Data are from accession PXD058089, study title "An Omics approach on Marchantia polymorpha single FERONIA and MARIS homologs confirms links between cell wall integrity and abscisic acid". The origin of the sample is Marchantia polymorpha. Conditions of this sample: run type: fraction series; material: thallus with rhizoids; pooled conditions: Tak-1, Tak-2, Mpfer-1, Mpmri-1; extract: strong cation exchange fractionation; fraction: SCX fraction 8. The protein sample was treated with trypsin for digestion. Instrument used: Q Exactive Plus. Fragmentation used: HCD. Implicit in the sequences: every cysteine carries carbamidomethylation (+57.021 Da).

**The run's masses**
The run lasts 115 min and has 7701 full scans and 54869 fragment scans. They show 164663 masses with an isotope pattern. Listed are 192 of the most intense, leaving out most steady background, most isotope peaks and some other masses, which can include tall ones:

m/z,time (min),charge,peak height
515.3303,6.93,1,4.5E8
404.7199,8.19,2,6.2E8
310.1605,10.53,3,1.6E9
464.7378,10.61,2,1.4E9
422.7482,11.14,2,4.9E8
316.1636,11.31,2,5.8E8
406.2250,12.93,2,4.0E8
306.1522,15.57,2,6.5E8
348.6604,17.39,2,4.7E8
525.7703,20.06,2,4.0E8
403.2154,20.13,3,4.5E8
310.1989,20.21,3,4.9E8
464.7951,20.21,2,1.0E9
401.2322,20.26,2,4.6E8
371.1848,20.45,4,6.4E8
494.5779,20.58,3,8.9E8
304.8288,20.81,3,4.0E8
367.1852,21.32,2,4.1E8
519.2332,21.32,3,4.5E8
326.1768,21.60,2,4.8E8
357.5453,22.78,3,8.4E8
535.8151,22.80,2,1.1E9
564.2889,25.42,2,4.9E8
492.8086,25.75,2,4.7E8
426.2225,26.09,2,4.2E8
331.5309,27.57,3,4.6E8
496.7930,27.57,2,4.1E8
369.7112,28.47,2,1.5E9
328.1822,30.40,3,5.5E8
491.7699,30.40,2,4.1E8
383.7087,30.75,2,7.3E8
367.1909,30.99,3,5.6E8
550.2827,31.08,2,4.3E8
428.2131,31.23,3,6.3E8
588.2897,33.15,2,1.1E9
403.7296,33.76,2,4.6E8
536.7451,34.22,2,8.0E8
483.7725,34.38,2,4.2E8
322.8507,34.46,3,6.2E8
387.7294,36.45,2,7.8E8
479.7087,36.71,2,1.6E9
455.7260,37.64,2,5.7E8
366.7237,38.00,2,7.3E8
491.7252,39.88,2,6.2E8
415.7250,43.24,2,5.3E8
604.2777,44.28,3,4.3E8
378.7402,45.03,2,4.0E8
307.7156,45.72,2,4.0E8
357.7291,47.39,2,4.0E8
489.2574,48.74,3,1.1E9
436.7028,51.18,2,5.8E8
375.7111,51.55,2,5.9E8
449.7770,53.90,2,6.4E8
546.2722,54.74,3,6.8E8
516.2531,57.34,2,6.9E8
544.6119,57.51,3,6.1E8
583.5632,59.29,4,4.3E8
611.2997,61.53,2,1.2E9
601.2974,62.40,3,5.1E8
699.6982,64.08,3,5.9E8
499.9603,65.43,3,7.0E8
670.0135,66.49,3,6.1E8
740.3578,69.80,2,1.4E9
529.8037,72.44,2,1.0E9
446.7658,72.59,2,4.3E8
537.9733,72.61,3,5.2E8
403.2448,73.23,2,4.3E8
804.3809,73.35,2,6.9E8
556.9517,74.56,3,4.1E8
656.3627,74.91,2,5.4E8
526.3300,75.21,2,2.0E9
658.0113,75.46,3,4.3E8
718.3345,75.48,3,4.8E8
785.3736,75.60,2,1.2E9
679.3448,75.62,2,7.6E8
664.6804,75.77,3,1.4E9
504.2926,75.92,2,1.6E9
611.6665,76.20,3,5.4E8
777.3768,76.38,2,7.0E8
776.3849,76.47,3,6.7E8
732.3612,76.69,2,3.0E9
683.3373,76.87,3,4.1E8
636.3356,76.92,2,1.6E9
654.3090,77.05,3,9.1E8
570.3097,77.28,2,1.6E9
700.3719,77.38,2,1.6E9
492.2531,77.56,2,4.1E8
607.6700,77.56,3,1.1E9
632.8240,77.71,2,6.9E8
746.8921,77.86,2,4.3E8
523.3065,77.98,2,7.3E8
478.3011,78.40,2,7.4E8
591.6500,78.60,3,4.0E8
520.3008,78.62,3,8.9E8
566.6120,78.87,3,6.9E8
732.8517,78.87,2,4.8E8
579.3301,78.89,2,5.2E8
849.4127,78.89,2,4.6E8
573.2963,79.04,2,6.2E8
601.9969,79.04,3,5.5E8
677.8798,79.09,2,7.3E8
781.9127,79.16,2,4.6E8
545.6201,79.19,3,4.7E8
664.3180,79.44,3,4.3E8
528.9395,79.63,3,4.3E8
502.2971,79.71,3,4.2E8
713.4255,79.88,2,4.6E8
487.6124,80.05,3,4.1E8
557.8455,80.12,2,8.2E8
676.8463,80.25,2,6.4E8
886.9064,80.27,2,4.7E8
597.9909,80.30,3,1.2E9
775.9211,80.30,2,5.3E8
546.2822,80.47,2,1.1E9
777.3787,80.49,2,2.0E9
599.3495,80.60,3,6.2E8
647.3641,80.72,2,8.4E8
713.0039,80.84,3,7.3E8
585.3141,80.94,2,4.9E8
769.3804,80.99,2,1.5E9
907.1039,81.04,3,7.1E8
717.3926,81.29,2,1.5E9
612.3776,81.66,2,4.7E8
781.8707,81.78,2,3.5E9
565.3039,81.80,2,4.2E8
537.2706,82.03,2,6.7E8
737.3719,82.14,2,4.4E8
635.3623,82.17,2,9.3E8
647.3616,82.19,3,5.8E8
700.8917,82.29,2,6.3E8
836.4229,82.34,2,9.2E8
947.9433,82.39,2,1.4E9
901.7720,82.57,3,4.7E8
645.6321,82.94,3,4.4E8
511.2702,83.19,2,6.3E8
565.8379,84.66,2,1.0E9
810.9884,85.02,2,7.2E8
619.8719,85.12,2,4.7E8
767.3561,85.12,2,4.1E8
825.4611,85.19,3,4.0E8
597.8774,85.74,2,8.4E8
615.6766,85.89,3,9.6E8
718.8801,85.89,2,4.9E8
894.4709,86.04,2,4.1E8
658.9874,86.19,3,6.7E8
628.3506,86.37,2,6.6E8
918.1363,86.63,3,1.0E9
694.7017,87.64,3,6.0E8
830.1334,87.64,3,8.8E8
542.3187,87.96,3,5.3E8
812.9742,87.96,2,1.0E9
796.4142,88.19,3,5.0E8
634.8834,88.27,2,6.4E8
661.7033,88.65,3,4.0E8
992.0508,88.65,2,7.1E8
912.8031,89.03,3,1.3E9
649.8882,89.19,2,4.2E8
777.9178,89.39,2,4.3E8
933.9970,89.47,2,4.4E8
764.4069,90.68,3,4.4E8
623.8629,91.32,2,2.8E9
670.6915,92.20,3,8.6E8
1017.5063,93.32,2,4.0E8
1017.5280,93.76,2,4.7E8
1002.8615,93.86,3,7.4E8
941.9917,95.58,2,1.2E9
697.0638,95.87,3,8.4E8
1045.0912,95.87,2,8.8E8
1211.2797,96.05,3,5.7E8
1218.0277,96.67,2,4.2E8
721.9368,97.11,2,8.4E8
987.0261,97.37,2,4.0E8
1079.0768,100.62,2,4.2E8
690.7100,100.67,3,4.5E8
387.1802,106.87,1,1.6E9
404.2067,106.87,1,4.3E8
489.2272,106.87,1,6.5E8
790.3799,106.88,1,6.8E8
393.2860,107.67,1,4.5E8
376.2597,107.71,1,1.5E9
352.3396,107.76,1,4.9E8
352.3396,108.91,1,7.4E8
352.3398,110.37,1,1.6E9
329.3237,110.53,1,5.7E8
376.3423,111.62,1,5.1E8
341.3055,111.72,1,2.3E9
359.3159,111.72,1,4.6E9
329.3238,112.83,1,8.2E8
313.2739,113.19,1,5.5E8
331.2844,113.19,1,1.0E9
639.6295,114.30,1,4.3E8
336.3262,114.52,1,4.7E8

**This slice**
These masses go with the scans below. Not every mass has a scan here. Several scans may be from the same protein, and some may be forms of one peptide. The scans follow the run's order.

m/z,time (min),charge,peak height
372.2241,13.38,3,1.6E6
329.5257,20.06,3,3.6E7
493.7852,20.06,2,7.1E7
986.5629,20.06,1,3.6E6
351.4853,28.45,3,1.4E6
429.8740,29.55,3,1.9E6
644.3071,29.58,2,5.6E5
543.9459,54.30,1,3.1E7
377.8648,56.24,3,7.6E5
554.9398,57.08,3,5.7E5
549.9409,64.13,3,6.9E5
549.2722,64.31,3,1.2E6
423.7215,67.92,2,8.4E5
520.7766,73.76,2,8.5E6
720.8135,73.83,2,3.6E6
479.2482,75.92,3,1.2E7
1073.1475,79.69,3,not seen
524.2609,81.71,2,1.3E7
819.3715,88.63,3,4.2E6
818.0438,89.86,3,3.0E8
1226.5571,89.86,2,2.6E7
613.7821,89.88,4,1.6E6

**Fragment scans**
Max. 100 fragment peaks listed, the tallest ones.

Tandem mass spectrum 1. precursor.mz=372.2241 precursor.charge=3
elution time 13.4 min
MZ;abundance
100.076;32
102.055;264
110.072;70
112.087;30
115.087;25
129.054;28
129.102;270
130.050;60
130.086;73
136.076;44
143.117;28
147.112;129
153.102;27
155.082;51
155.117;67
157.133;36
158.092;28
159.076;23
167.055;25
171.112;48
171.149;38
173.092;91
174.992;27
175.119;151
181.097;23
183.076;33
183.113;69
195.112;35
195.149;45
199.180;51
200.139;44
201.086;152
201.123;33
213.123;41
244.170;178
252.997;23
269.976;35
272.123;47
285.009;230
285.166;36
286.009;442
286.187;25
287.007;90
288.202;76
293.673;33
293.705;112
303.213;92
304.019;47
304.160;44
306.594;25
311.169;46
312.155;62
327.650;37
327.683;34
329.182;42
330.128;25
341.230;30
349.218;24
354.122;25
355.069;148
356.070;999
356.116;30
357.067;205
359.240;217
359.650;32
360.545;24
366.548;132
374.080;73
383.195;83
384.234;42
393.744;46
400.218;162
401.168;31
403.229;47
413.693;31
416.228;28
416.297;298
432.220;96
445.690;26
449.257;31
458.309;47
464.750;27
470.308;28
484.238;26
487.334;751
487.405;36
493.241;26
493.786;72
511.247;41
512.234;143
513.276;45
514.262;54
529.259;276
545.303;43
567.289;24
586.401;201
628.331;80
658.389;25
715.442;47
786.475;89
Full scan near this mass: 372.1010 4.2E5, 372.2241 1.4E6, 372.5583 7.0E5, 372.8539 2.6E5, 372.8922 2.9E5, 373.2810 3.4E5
Candidate: KAEAEVAIRK
Match probability: 0.99
Could also be: none found
Identified fragments: y1 +K = 147.112, y2 +R = 303.213, y3 +I = 416.297, y4 +A = 487.334, y4++ = 244.170, y5 +V = 586.401, y5++ = 293.705, y6 +E = 715.442, y7 +A = 786.475, y7++ = 393.744, y9++ +AE = 493.786, b2 +KA = 200.139, b3 +E = 329.182, b4 +A = 400.218, b5 +E = 529.259, b6 +V = 628.331, y1-H2O = 129.102, y1-NH3 = 130.086, y2-NH3 = 286.187, y4-NH3 = 470.308, y6-H2O++ = 349.218, y8-H2O++ = 449.257, b2-NH3 = 183.113, b3-H2O = 311.169, b3-NH3 = 312.155, b4-NH3 = 383.195, b5-H2O = 511.247, b5-NH3 = 512.234, precursor-NH3+++ = 366.548, internal-AEA = 272.123, internal-EAE = 330.128, internal-AIR = 341.230, internal-AEAE = 401.168, Imm-E = 102.055, Imm-R-NH3 = 112.087

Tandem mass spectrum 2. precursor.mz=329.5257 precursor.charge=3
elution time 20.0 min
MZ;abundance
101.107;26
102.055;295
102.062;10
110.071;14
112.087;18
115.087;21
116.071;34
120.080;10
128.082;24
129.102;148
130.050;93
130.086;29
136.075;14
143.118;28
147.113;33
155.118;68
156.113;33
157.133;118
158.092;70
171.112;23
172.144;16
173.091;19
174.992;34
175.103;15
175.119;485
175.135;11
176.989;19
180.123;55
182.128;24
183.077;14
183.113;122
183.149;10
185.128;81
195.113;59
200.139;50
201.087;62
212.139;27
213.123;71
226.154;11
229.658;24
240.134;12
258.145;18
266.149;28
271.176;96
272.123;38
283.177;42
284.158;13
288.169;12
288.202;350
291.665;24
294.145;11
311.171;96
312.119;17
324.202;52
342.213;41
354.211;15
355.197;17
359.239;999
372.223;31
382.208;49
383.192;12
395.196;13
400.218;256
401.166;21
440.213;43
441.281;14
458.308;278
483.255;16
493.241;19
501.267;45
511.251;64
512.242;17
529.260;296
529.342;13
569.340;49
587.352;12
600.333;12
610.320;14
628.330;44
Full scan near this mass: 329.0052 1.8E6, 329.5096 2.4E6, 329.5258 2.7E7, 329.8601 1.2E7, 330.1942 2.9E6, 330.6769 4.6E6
Against scan 1, the neutral mass is about 128.10 Da lighter. Recurring here: that scan's b2, b4, b5 and b6. Shifted by that mass, divided by the ion's charge: that scan's y2 to 175.119 (y1 here), y3 to 288.202 (y2 here), y4 to 359.239 (y3 here), y4++ to 180.123 (y3++ here), y5 to 458.308 (y4 here).
Candidate: KAEAEVAIR
Match probability: 0.99
Could also be: none found
Identified fragments: y1 +R = 175.119, y2 +I = 288.202, y3 +A = 359.239, y3++ = 180.123, y4 +V = 458.308, y4++ = 229.658, y5 +E = 587.352, b2 +KA = 200.139, b4 +EA = 400.218, b5 +E = 529.260, b6 +V = 628.330, y1-NH3 = 158.092, y2-NH3 = 271.176, y3-NH3 = 342.213, y4-NH3 = 441.281, y5-H2O = 569.340, b2-H2O = 182.128, b2-NH3 = 183.113, b3-H2O = 311.171, b4-H2O = 382.208, b4-NH3 = 383.192, b5-H2O = 511.251, b6-H2O = 610.320, a1 = 101.107, a2 = 172.144, a4 = 372.223, a5 = 501.267, a6 = 600.333, internal-VA-CO = 143.118, internal-AI-CO = 157.133, internal-VA = 171.112, internal-AE-CO = 173.091, internal-AE-H2O = 183.077, internal-AI = 185.128, internal-AE = 201.087, internal-AEA = 272.123, internal-AEAE = 401.166, Imm-E = 102.055, Imm-R-NH3 = 112.087

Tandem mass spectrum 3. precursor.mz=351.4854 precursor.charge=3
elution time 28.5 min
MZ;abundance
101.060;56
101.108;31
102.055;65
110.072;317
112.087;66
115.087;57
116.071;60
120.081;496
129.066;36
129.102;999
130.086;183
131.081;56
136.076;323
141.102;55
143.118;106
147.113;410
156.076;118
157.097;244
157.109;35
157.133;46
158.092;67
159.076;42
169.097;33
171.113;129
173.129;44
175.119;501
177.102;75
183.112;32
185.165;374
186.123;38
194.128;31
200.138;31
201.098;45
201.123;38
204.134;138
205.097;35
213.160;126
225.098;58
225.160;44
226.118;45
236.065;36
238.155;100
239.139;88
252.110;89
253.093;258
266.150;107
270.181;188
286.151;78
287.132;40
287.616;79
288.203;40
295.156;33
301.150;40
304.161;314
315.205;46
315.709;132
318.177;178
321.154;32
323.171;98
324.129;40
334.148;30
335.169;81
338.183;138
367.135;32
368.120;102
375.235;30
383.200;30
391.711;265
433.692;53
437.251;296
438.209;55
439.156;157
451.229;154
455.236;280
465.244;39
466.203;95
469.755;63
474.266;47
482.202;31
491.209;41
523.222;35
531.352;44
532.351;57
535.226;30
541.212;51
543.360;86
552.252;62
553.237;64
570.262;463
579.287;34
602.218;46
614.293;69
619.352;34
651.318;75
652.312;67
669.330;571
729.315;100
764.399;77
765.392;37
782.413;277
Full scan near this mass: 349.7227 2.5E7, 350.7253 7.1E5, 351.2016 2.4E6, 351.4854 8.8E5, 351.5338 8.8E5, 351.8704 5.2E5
Candidate: ADHDYFER
Match probability: 0.99
Could also be: none found
Identified fragments: y1 +R = 175.119, y2 +E = 304.161, y3 +F = 451.229, y3++ = 226.118, y4 +Y = 614.293, y5 +D = 729.315, y6++ +H = 433.692, y7++ +D = 491.209, b3 +ADH = 324.129, b4 +D = 439.156, b5 +Y = 602.218, y1-H2O = 157.109, y1-NH3 = 158.092, y2-H2O = 286.151, y2-NH3 = 287.132, y7-H2O++ = 482.202, a2 = 159.076, internal-DHD = 368.120, Imm-E = 102.055, Imm-H = 110.072, Imm-R-NH3 = 112.087, Imm-F = 120.081, Imm-Y = 136.076

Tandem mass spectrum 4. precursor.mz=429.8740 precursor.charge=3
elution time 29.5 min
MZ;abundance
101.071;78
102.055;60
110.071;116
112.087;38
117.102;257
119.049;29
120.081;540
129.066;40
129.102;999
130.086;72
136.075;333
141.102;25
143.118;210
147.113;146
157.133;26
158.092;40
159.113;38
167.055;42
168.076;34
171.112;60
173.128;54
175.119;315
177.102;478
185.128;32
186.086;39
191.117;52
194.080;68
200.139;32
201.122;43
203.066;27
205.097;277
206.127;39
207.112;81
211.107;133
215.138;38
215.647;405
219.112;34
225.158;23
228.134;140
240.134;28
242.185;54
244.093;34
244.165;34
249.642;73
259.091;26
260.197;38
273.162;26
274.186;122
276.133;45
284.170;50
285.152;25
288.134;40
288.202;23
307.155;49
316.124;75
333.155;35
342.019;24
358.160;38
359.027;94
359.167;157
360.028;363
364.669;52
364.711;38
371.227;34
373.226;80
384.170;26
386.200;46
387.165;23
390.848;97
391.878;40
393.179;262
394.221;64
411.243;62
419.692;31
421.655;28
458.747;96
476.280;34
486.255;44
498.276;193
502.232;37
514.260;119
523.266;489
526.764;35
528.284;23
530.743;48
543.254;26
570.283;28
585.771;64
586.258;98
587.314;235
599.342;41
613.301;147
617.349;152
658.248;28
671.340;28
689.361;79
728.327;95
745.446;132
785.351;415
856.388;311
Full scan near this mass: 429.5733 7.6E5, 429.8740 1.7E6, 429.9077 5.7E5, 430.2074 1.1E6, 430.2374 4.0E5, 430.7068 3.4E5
Candidate: VQGFAGDDSHVR
Match probability: 0.99
Could also be: none found
Identified fragments: y1 +R = 175.119, y2 +V = 274.186, y3 +H = 411.243, y3++ = 206.127, y4 +S = 498.276, y4++ = 249.642, y5 +D = 613.301, y5++ = 307.155, y6 +D = 728.327, y6++ = 364.669, y7 +G = 785.351, y7++ = 393.179, y8 +A = 856.388, y9++ +F = 502.232, y10++ +G = 530.743, b2 +VQ = 228.134, b3 +G = 285.152, y1-NH3 = 158.092, y3-NH3 = 394.221, y7-H2O++ = 384.170, y8-H2O++ = 419.692, y11-H2O++ = 585.771, y11-NH3++ = 586.258, b2-NH3 = 211.107, b6-NH3 = 543.254, a2 = 200.139, internal-AGD = 244.093, internal-GFA = 276.133, internal-QGF = 333.155, Imm-Q = 101.071, Imm-H = 110.071, Imm-R-NH3 = 112.087, Imm-F = 120.081
Apparently also in the isolation window: IKEDIIK, charge 2, m/z 429.77; its peaks: y1 = 147.113, b2 = 242.185, y2 = 260.197, b3 = 371.227, b4 = 486.255, b5 = 599.342, y5 = 617.349, y6 = 745.446

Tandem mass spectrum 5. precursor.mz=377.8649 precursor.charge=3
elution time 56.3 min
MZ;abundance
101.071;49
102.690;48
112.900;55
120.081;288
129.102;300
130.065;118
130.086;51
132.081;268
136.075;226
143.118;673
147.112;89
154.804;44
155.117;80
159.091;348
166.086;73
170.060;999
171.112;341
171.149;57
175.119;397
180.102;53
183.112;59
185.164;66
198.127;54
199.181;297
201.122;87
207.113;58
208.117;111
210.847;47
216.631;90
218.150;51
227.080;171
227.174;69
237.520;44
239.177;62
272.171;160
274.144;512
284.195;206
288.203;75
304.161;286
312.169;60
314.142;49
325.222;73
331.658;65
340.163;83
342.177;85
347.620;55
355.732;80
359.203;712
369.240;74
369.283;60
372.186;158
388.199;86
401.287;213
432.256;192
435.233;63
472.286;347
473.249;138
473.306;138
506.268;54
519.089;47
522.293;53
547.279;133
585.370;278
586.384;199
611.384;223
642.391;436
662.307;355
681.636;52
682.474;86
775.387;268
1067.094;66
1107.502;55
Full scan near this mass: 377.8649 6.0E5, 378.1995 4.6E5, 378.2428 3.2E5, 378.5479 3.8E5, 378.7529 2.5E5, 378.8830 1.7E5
Candidate: WGLLDDKER
Match probability: 0.99
Could also be: none found
Identified fragments: y1 +R = 175.119, y2 +E = 304.161, y3 +K = 432.256, y3++ = 216.631, y4 +D = 547.279, y4++ = 274.144, y5 +D = 662.307, y5++ = 331.658, y6 +L = 775.387, y6++ = 388.199, y8++ +GL = 473.249, y3-NH3++ = 208.117, precursor-NH3+++ = 372.186, internal-GLL = 284.195, Imm-W = 159.091

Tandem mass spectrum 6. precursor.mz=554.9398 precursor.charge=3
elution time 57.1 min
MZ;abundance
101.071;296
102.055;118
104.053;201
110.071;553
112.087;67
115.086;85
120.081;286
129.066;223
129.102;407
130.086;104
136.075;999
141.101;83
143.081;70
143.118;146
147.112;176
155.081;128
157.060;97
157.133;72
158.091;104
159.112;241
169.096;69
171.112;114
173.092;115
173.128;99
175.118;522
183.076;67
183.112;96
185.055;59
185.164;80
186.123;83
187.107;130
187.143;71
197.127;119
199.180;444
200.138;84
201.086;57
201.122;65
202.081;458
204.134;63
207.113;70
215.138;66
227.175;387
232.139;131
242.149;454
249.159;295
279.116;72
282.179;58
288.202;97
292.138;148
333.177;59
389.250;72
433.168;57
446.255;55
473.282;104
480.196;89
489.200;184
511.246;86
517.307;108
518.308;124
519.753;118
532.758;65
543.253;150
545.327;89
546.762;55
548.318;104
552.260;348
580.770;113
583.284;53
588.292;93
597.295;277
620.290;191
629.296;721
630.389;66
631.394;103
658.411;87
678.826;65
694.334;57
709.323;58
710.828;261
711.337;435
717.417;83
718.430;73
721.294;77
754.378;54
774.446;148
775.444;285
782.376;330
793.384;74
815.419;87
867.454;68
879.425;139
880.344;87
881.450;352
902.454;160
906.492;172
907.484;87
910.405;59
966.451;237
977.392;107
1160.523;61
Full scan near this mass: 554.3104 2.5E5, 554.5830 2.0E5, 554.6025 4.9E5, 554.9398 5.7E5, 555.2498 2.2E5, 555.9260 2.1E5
Candidate: GALYPGHSSEDIM[Oxidation]LR picked at isotope +1
Match probability: 0.99
Could also be: none found
Identified fragments: y1 +R = 175.118, y2 +L = 288.202, y4 +IM[Oxidation] = 548.318, y7 +SED = 879.425, y8 +S = 966.451, y9++ +H = 552.260, y10 +G = 1160.523, y10++ = 580.770, y11++ +P = 629.296, y12++ +Y = 710.828, b2 +GA = 129.066, b3 +L = 242.149, y1-NH3 = 158.091, y7-CH4SO = 815.419, y8-CH4SO = 902.454, y9-H2O++ = 543.253, y11-CH4SO++ = 597.295, y11-H2O++ = 620.290, y12-CH4SO++ = 678.826, a2 = 101.071, internal-PGH = 292.138, Imm-E = 102.055, Imm-M = 104.053, Imm-H = 110.071, Imm-R-NH3 = 112.087, Imm-Y = 136.075

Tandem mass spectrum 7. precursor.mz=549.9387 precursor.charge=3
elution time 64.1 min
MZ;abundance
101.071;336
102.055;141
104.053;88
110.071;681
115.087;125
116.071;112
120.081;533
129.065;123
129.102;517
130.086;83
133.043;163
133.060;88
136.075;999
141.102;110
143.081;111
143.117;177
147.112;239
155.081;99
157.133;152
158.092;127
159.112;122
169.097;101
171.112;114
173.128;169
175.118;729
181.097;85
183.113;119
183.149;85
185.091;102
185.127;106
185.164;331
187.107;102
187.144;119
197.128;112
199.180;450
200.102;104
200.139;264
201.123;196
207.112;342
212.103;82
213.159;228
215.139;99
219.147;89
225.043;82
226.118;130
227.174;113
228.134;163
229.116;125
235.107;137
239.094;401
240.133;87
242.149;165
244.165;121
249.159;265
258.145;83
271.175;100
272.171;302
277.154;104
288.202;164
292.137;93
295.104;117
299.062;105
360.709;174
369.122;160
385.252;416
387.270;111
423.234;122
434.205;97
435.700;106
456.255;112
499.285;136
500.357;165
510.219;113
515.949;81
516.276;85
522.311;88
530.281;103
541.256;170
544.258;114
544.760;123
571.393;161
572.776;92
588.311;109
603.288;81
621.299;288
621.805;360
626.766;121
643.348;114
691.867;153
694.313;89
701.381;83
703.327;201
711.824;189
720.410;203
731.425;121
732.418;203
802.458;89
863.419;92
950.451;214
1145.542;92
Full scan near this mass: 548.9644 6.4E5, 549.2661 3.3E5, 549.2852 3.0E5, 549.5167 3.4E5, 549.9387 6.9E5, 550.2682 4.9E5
Candidate: GALYPGHSSEDIMLR picked at isotope +2
Match probability: 0.99
Could also be: none found
Identified fragments: y1 +R = 175.118, y2 +L = 288.202, y7 = 863.419, y8 +S = 950.451, y9++ +H = 544.258, y10++ +G = 572.776, y11++ +P = 621.299, b2 +GA = 129.065, b3 +L = 242.149, b9++ = 435.700, y1-NH3 = 158.092, y2-NH3 = 271.175, y12-NH3++ = 694.313, a2 = 101.071, internal-PGH = 292.137, Imm-E = 102.055, Imm-M = 104.053, Imm-H = 110.071, Imm-Y = 136.075, y9++ isotope = 544.760, y11++ isotope = 621.805

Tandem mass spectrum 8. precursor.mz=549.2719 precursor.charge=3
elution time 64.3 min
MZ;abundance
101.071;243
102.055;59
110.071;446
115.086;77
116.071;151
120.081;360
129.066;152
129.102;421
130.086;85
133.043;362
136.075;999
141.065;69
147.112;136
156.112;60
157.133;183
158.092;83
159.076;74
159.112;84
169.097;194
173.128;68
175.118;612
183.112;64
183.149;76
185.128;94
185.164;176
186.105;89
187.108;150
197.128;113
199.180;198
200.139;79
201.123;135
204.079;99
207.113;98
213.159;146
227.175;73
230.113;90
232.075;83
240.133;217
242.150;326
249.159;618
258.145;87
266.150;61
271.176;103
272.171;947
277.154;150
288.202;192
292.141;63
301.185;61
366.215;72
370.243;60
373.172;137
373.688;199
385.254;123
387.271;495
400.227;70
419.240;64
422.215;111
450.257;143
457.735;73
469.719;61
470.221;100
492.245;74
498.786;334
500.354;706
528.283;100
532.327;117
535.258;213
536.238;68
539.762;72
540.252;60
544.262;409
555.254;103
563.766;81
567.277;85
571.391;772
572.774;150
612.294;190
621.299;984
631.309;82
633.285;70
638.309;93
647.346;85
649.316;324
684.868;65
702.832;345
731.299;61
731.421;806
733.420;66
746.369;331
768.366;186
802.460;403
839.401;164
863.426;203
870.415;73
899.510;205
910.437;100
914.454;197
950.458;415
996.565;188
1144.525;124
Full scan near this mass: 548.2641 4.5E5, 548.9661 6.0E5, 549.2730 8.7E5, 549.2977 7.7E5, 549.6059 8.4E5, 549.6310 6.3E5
Candidate: GALYPGHSSEDIMLR
Match probability: 0.99
Could also be: none found
Identified fragments: y1 +R = 175.118, y2 +L = 288.202, y3 +M = 419.240, y4 +I = 532.327, y5 +D = 647.346, y7 +SE = 863.426, y8 +S = 950.458, y9++ +H = 544.262, y10 +G = 1144.525, y10++ = 572.774, y11++ +P = 621.299, y12++ +Y = 702.832, b2 +GA = 129.066, b3 +L = 242.150, b9 = 870.415, y1-NH3 = 158.092, y2-NH3 = 271.176, y9-H2O++ = 535.258, y10-H2O++ = 563.766, y11-H2O++ = 612.294, a2 = 101.071, internal-PGH = 292.141, Imm-E = 102.055, Imm-H = 110.071, Imm-Y = 136.075
Apparently also in the isolation window: LYKEDPPACAIVLR, charge 3, m/z 548.96; its peaks: b2 = 277.154, y3 = 387.271, y4 = 500.354, y5 = 571.391, b5 = 649.316, y6 = 731.421, b6 = 746.369, y7 = 802.460, y8 = 899.510, b8 = 914.454, y9 = 996.565

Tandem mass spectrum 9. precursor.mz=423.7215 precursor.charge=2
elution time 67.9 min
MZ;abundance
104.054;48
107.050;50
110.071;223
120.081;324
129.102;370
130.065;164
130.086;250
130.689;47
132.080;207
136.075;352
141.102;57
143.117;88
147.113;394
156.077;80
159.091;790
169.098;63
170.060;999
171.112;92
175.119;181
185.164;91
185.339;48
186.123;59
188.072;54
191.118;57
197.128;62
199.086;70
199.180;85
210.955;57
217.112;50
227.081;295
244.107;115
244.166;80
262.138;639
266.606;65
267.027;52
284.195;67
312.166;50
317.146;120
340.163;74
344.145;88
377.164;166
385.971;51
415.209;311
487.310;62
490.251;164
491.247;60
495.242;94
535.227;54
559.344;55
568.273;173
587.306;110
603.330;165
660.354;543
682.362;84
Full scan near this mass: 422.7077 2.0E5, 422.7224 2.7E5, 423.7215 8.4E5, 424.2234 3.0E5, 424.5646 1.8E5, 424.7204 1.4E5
Relative to scan 5, this peptide measures about 285.14 Da lighter. Moved by the same mass: that scan's y3 to 147.113 (y1 here), y4 to 262.138 (y2 here), y5 to 377.164 (y3 here), y6 to 490.251 (y4 here).
Candidate: WGLLDDK
Match probability: 0.99
Could also be: none found
Identified fragments: y1 +K = 147.113, y2 +D = 262.138, y3 +D = 377.164, y4 +L = 490.251, y5 +L = 603.330, y6 +G = 660.354, b2 +WG = 244.107, y1-H2O = 129.102, y1-NH3 = 130.086, precursor-NH3++ = 415.209, internal-GLL = 284.195, internal-LDD = 344.145, Imm-W = 159.091

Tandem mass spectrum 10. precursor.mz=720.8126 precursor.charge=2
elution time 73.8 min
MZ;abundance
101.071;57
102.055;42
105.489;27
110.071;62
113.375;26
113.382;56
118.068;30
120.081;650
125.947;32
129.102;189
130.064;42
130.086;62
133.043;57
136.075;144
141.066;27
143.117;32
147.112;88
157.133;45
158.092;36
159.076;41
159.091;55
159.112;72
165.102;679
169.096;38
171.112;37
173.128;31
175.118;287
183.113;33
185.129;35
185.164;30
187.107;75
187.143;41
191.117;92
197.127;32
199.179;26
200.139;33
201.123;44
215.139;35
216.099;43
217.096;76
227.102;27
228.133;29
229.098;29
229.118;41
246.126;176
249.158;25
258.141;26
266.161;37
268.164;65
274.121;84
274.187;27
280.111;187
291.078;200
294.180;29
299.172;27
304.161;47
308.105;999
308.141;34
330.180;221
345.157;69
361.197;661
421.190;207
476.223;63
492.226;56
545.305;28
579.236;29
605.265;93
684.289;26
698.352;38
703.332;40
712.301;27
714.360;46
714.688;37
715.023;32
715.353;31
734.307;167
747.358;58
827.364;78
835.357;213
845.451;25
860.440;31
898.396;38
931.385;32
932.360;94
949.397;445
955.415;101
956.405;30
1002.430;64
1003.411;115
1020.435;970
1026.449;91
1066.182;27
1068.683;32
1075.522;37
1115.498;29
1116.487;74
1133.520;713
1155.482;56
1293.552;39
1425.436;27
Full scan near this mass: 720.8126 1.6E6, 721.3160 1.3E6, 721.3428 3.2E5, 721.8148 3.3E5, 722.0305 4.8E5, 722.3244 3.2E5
Candidate: FCIANTEEDWR
Match probability: 0.99
Could also be: none found
Identified fragments: y1 +R = 175.118, y2 +W = 361.197, y3 +D = 476.223, y4 +E = 605.265, y5 +E = 734.307, y6 +T = 835.357, y7 +N = 949.397, y8 +A = 1020.435, y9 +I = 1133.520, y10 +C = 1293.552, b2 +FC = 308.105, b3 +I = 421.190, b4 +A = 492.226, y1-NH3 = 158.092, y7-H2O = 931.385, y8-H2O = 1002.430, y8-NH3 = 1003.411, y9-H2O = 1115.498, y9-NH3 = 1116.487, a2 = 280.111, precursor-NH3++ = 712.301, internal-IA-CO = 157.133, internal-IA = 185.129, internal-NT = 216.099, internal-CI-CO = 246.126, internal-CI = 274.121, internal-IAN = 299.172, internal-CIA = 345.157, Imm-E = 102.055, Imm-F = 120.081, Imm-C(cam) = 133.043, Imm-W = 159.091

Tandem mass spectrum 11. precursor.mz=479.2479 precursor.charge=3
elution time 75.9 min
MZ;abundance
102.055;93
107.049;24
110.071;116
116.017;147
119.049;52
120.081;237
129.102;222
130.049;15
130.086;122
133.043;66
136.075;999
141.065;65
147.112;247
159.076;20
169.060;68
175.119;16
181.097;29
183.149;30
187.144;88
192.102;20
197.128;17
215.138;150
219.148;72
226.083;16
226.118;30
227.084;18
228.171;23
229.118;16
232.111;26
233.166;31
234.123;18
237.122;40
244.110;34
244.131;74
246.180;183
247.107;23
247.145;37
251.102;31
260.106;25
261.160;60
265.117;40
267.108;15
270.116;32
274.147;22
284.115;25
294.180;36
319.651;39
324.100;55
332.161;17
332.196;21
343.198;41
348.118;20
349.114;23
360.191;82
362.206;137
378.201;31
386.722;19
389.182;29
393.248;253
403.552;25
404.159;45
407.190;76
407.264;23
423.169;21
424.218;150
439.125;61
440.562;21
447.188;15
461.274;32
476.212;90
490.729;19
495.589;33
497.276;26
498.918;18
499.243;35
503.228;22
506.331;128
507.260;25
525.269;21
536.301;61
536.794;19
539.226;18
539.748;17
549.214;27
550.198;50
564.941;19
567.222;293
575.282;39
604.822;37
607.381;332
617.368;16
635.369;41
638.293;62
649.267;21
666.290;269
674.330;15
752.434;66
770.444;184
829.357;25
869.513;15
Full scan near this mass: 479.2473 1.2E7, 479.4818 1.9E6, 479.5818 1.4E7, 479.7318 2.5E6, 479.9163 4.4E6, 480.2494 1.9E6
Candidate: KDYCVYTIFVK
Match probability: 0.99
Could also be: none found
Identified fragments: y1 +K = 147.112, y2 +V = 246.180, y3 +F = 393.248, y3++ = 197.128, y4 +I = 506.331, y5 +T = 607.381, y6 +Y = 770.444, y7 +V = 869.513, b2 +KD = 244.131, b3 +Y = 407.190, b4 +C = 567.222, b4++ = 284.115, b5 +V = 666.290, b6 +Y = 829.357, y1-H2O = 129.102, y1-NH3 = 130.086, y2-H2O = 228.171, y6-H2O = 752.434, b2-H2O = 226.118, b3-H2O = 389.182, b4-H2O = 549.214, b4-NH3 = 550.198, b5-NH3 = 649.267, a4 = 539.226, a5 = 638.293, internal-TI-CO = 187.144, internal-TI = 215.138, internal-FV-CO = 219.148, internal-CV-CO = 232.111, internal-IF-CO = 233.166, internal-YT-CO = 237.122, internal-YT-H2O = 247.107, internal-FV = 247.145, internal-CV = 260.106, internal-IF = 261.160, internal-YT = 265.117, internal-YC = 324.100, internal-YTI-H2O = 360.191, internal-TIF = 362.206, internal-YTI = 378.201, internal-YCV = 423.169, internal-DYC = 439.125, internal-TIFV = 461.274, internal-YTIF = 525.269, Imm-F = 120.081, Imm-C(cam) = 133.043, Imm-Y = 136.075

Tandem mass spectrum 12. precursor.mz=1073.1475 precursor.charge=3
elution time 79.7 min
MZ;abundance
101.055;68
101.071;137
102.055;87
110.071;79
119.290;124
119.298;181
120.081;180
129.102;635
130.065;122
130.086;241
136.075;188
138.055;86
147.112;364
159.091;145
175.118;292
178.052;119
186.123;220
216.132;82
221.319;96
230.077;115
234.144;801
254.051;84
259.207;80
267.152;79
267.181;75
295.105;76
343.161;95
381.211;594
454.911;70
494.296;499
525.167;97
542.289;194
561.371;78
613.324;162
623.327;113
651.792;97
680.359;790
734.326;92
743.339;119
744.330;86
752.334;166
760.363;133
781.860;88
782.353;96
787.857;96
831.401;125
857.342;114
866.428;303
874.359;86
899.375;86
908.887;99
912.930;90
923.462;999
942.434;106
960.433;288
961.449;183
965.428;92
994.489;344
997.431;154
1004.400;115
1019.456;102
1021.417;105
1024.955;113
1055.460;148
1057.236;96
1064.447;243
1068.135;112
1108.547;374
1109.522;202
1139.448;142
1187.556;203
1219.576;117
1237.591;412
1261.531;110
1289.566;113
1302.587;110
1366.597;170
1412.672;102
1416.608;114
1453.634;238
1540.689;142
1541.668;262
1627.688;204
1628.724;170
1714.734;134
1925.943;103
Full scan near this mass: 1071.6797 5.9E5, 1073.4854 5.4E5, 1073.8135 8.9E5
Candidate: GKVEQAM[Oxidation]AELNDNSSSSSEENAGWGELFSK
Match probability: 0.99
Could also be: none found
Identified fragments: y1 +K = 147.112, y2 +S = 234.144, y3 +F = 381.211, y4 +L = 494.296, y6 +GE = 680.359, y7 +W = 866.428, y8 +G = 923.462, y9 +A = 994.489, y10 +N = 1108.547, y11 +E = 1237.591, y13 +SE = 1453.634, y14 +S = 1540.689, y16 +SS = 1714.734, b2 +GK = 186.123, b5 +VEQ = 542.289, b6 +A = 613.324, b7 +M[Oxidation] = 760.363, b8 +A = 831.401, b9 +E = 960.433, b11 +LN = 1187.556, b12 +D = 1302.587, b12++ = 651.792, b14++ +NS = 752.334, b20++ = 1055.460, y1-H2O = 129.102, y1-NH3 = 130.086, y2-H2O = 216.132, y11-H2O = 1219.576, y20-NH3++ = 1064.447, b3-H2O = 267.181, b7-NH3 = 743.339, b9-H2O = 942.434, b17-NH3++ = 874.359, internal-ND = 230.077, internal-LND = 343.161, Imm-Q = 101.071, Imm-E = 102.055, Imm-F = 120.081, Imm-W = 159.091

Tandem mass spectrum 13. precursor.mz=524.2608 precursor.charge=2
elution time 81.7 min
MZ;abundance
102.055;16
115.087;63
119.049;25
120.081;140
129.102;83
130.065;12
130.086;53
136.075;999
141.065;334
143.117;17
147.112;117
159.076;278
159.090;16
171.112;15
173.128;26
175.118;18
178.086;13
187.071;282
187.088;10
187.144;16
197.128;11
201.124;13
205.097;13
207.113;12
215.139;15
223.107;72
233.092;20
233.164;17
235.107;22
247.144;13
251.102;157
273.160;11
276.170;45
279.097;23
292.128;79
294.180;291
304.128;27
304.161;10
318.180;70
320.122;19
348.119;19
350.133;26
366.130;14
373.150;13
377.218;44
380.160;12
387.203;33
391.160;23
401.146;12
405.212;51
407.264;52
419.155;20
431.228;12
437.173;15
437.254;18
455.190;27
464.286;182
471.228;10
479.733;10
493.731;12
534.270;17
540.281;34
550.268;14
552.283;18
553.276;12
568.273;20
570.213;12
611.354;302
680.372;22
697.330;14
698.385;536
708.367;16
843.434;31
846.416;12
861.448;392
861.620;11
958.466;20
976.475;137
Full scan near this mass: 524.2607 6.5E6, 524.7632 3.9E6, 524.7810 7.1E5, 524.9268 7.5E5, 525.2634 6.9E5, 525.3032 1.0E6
Candidate: ADYSFGLFK
Match probability: 0.99
Could also be: none found
Identified fragments: y1 +K = 147.112, y2 +F = 294.180, y3 +L = 407.264, y4 +G = 464.286, y5 +F = 611.354, y6 +S = 698.385, y7 +Y = 861.448, y7++ = 431.228, y8 +D = 976.475, b2 +AD = 187.071, b3 +Y = 350.133, y1-H2O = 129.102, y1-NH3 = 130.086, y2-H2O = 276.170, y6-H2O = 680.372, y7-H2O = 843.434, y8-H2O = 958.466, y8-H2O++ = 479.733, b4-H2O = 419.155, a2 = 159.076, internal-GL-CO = 143.117, internal-GL = 171.112, internal-FG = 205.097, internal-SF-CO = 207.113, internal-YS-CO = 223.107, internal-YS-H2O = 233.092, internal-SF = 235.107, internal-YS = 251.102, internal-DY = 279.097, internal-SFG = 292.128, internal-FGL = 318.180, internal-DYS-H2O = 348.119, internal-DYS = 366.130, internal-SFGL = 405.212, internal-YSFG = 455.190, Imm-F = 120.081, Imm-Y = 136.075

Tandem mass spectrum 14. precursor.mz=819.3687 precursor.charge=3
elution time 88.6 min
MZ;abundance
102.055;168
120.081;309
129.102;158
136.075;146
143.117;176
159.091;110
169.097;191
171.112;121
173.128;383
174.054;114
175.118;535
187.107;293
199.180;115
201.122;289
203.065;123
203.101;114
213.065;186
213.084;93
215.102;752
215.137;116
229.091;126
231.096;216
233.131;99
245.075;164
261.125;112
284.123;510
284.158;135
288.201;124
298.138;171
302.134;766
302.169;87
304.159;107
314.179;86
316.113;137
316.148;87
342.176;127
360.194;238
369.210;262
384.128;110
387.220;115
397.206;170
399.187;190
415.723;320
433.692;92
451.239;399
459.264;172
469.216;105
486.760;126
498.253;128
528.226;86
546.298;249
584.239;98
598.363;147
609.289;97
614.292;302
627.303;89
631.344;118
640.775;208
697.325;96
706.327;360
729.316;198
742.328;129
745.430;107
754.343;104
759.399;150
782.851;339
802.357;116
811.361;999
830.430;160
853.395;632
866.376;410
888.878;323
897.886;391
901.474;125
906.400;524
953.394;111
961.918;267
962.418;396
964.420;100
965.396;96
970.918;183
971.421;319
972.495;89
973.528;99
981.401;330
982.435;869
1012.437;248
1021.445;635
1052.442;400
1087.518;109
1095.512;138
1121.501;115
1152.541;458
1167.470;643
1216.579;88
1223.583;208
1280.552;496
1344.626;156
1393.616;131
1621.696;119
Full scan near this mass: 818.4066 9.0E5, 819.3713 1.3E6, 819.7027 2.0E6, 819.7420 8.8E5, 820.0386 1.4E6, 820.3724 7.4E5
Compared with scan 3, the neutral mass is about 1403.65 Da heavier. Shared peaks include scan 3's y1, y2, y4, y5 and y6++.
Candidate: VDSLTEW[Trp->Kynurenin]GGNLLDADHDYFER
Match probability: 0.90
Could also be: none found
Identified fragments: y1 +R = 175.118, y2 +E = 304.159, y4 +YF = 614.292, y5 +D = 729.316, y6 +H = 866.376, y6++ = 433.692, y7 +D = 981.401, y8 +A = 1052.442, y9 +D = 1167.470, y9++ = 584.239, y10 +L = 1280.552, y10++ = 640.775, y11++ +L = 697.325, y12++ +N = 754.343, y13++ +G = 782.851, y14++ +G = 811.361, y15++ +W[Trp->Kynurenin] = 906.400, y16++ +E = 970.918, y17++ +T = 1021.445, y19++ +SL = 1121.501, b2 +VD = 215.102, b3 +S = 302.134, y14-H2O++ = 802.357, y15-NH3++ = 897.886, y16-H2O++ = 961.918, y16-NH3++ = 962.418, y17-H2O++ = 1012.437, b3-H2O = 284.123, b4-H2O = 397.206, b5-H2O = 498.253, b6-H2O = 627.303, a2 = 187.107, internal-SL-CO = 173.128, internal-SL = 201.122, internal-DS = 203.065, internal-TE-CO = 203.101, internal-LT = 215.137, internal-GGN = 229.091, internal-TE = 231.096, internal-SLT-H2O = 284.158, internal-DSL-H2O = 298.138, internal-SLT = 302.169, internal-DSL = 316.148, internal-GGNL = 342.176, Imm-E = 102.055, Imm-F = 120.081, Imm-Y = 136.075, Imm-W = 159.091, y16++ isotope = 971.421

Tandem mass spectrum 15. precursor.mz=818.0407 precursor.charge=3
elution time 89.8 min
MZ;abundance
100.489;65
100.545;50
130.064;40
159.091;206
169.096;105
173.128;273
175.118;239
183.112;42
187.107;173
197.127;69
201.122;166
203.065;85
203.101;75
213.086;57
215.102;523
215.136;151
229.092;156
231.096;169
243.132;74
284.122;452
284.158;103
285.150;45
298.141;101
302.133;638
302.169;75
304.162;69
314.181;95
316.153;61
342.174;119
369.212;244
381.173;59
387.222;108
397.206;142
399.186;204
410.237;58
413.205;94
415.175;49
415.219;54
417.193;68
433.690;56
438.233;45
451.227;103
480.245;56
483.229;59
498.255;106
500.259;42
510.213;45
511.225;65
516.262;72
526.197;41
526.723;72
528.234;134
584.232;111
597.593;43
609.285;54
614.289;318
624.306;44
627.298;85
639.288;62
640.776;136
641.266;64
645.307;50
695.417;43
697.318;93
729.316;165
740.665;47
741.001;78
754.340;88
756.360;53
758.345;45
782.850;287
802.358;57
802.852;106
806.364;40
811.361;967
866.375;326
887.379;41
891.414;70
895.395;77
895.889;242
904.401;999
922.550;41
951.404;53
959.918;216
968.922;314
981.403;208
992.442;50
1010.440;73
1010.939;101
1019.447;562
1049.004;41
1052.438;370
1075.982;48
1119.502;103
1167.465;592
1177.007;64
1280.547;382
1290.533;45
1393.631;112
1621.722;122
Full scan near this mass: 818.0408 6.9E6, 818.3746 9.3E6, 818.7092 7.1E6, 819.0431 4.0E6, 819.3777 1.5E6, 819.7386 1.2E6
Relative to scan 14, the neutral mass is about 3.98 Da lighter. The peaks in common include scan 14's y9, y9++, y10, y10++, y11++, y12++, y13++ and y14++. Shifted by that mass, divided by the ion's charge: scan 14's y15++ to 904.401, y16++ to 968.922, y17++ to 1019.447, y19++ to 1119.502.
Candidate: VDSLTEWGGNLLDADHDYFER
Match probability: 0.99
Could also be: none found
Identified fragments: y1 +R = 175.118, y2 +E = 304.162, y3 +F = 451.227, y4 +Y = 614.289, y5 +D = 729.316, y6 +H = 866.375, y6++ = 433.690, y7 +D = 981.403, y8 +A = 1052.438, y8++ = 526.723, y9 +D = 1167.465, y9++ = 584.232, y10 +L = 1280.547, y10++ = 640.776, y11 +L = 1393.631, y11++ = 697.318, y12++ +N = 754.340, y13++ +G = 782.850, y14 +G = 1621.722, y14++ = 811.361, y15++ +W = 904.401, y16++ +E = 968.922, y17++ +T = 1019.447, y18++ +L = 1075.982, y19++ +S = 1119.502, y20++ +D = 1177.007, b2 +VD = 215.102, b3 +S = 302.133, b4 +L = 415.219, b5 +T = 516.262, b6 +E = 645.307, y14-H2O++ = 802.358, y14-NH3++ = 802.852, y15-H2O++ = 895.395, y15-NH3++ = 895.889, y16-H2O++ = 959.918, y17-H2O++ = 1010.440, y17-NH3++ = 1010.939, b3-H2O = 284.122, b4-H2O = 397.206, b5-H2O = 498.255, b6-H2O = 627.298, b18-H2O++ = 992.442, a2 = 187.107, a4 = 387.222, internal-SL-CO = 173.128, internal-SL-H2O = 183.112, internal-LT-H2O = 197.127, internal-SL = 201.122, internal-DS = 203.065, internal-TE-CO = 203.101, internal-TE-H2O = 213.086, internal-LT = 215.136, internal-GGN = 229.092, internal-TE = 231.096, internal-SLT-H2O = 284.158, internal-SLT = 302.169, internal-GGNL = 342.174, internal-DSLT = 417.193, Imm-W = 159.091

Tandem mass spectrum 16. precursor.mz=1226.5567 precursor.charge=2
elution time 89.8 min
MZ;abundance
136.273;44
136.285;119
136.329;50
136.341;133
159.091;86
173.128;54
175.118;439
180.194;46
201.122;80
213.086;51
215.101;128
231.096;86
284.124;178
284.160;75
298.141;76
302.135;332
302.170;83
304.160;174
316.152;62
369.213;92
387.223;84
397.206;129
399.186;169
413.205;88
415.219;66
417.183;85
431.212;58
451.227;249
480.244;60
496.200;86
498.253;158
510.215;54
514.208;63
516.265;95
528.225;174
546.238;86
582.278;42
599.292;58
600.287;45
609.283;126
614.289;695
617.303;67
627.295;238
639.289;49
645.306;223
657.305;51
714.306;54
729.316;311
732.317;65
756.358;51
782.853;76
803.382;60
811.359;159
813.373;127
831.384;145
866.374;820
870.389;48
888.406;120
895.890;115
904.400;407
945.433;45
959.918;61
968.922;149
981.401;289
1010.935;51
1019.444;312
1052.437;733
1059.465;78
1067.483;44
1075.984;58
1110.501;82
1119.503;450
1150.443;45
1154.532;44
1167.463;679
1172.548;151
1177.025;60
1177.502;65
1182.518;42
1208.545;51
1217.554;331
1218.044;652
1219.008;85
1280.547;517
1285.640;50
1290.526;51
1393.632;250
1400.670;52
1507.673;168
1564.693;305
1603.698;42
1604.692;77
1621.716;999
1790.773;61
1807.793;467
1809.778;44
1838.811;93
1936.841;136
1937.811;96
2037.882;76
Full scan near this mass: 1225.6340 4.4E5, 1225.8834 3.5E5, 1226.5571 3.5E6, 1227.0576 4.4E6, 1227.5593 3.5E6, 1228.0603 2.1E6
Same neutral mass as scan 15, at another charge and at about the same time. Shared peaks include that scan's y14, y14++, y15++, y16++, y17++, y18++, y19++ and y20++.
Candidate: VDSLTEWGGNLLDADHDYFER
Match probability: 0.99
Could also be: none found
Identified fragments: y1 +R = 175.118, y2 +E = 304.160, y3 +F = 451.227, y4 +Y = 614.289, y5 +D = 729.316, y6 +H = 866.374, y7 +D = 981.401, y8 +A = 1052.437, y9 +D = 1167.463, y10 +L = 1280.547, y11 +L = 1393.632, y12 +N = 1507.673, y13 +G = 1564.693, y13++ = 782.853, y14 +G = 1621.716, y14++ = 811.359, y15 +W = 1807.793, y15++ = 904.400, y16 +E = 1936.841, y16++ = 968.922, y17 +T = 2037.882, y17++ = 1019.444, y18++ +L = 1075.984, y19++ +S = 1119.503, y20++ +D = 1177.025, b2 +VD = 215.101, b3 +S = 302.135, b4 +L = 415.219, b5 +T = 516.265, b6 +E = 645.306, b7 +W = 831.384, b8 +G = 888.406, b9 +G = 945.433, b10 +N = 1059.465, b11 +L = 1172.548, b12 +L = 1285.640, b13 +D = 1400.670, b17 = 1838.811, y9-NH3 = 1150.443, y14-H2O = 1603.698, y14-NH3 = 1604.692, y15-NH3 = 1790.773, y15-NH3++ = 895.890, y16-H2O++ = 959.918, y17-NH3++ = 1010.935, y18-NH3++ = 1067.483, y19-H2O++ = 1110.501, b3-H2O = 284.124, b4-H2O = 397.206, b5-H2O = 498.253, b6-H2O = 627.295, b7-H2O = 813.373, b8-H2O = 870.389, b11-H2O = 1154.532, a4 = 387.223, precursor-H2O++ = 1217.554, precursor-NH3++ = 1218.044, internal-SL-CO = 173.128, internal-SL = 201.122, internal-TE-H2O = 213.086, internal-TE = 231.096, internal-SLT-H2O = 284.160, internal-SLT = 302.170, internal-SLTE = 431.212, Imm-W = 159.091

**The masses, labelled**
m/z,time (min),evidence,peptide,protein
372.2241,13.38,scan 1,KAEAEVAIRK,Major facilitator superfamily (MFS) profile domain-containing protein (A0A176W2M8)
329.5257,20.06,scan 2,KAEAEVAIR,Major facilitator superfamily (MFS) profile domain-containing protein (A0A176W2M8)
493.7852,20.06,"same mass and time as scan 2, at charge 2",KAEAEVAIR,Major facilitator superfamily (MFS) profile domain-containing protein (A0A176W2M8)
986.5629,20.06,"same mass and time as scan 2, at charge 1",KAEAEVAIR,Major facilitator superfamily (MFS) profile domain-containing protein (A0A176W2M8)
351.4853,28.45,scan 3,ADHDYFER,PLAT domain-containing protein (A0A176VC70)
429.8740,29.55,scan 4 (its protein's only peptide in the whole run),VQGFAGDDSHVR,Pre-rRNA-processing protein RIX1 N-terminal domain-containing protein (A0A176W8B8) (rests on one peptide)
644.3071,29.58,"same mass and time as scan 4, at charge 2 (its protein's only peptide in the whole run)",VQGFAGDDSHVR,Pre-rRNA-processing protein RIX1 N-terminal domain-containing protein (A0A176W8B8) (rests on one peptide)
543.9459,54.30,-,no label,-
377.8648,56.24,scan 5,WGLLDDKER,Purple acid phosphatase (A0A176VHJ1)
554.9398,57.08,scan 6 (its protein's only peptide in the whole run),GALYPGHSSEDIM[Oxidation]LR picked at isotope +1,BI1-like protein (A0AAF6BHA3) (rests on one peptide)
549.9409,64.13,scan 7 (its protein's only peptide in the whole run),GALYPGHSSEDIMLR picked at isotope +2,BI1-like protein (A0AAF6BHA3) (rests on one peptide)
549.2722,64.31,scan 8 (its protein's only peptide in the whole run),GALYPGHSSEDIMLR,BI1-like protein (A0AAF6BHA3) (rests on one peptide)
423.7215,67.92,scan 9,WGLLDDK,Purple acid phosphatase (A0A176VHJ1)
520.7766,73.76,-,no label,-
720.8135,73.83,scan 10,FCIANTEEDWR,Purple acid phosphatase (A0A176VHJ1)
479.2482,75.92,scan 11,KDYCVYTIFVK,PLAT domain-containing protein (A0A176VC70)
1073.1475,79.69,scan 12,GKVEQAM[Oxidation]AELNDNSSSSSEENAGWGELFSK,Major facilitator superfamily (MFS) profile domain-containing protein (A0A176W2M8)
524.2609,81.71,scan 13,ADYSFGLFK,Purple acid phosphatase (A0A176VHJ1)
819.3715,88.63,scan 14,VDSLTEW[Trp->Kynurenin]GGNLLDADHDYFER,PLAT domain-containing protein (A0A176VC70)
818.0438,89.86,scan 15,VDSLTEWGGNLLDADHDYFER,PLAT domain-containing protein (A0A176VC70)
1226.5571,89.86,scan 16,VDSLTEWGGNLLDADHDYFER,PLAT domain-containing protein (A0A176VC70)
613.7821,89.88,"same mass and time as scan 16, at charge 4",VDSLTEWGGNLLDADHDYFER,PLAT domain-containing protein (A0A176VC70)

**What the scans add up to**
- Scans 1, 2 and 12: 3 peptides of Major facilitator superfamily (MFS) profile domain-containing protein (AXG93_215s1190, A0A176W2M8). These scans cover residues 299-308 and 313-342 of its 548 residues.
- Scans 3, 11, 14, 15 and 16: 3 peptides of PLAT domain-containing protein (AXG93_163s1410, A0A176VC70). These scans cover residues 23-33 and 60-80 of its 167 residues.
- Scans 5, 9, 10 and 13: 4 peptides of Purple acid phosphatase (AXG93_291s1130, A0A176VHJ1). These scans cover residues 189-197, 253-261 and 470-480 of its 665 residues.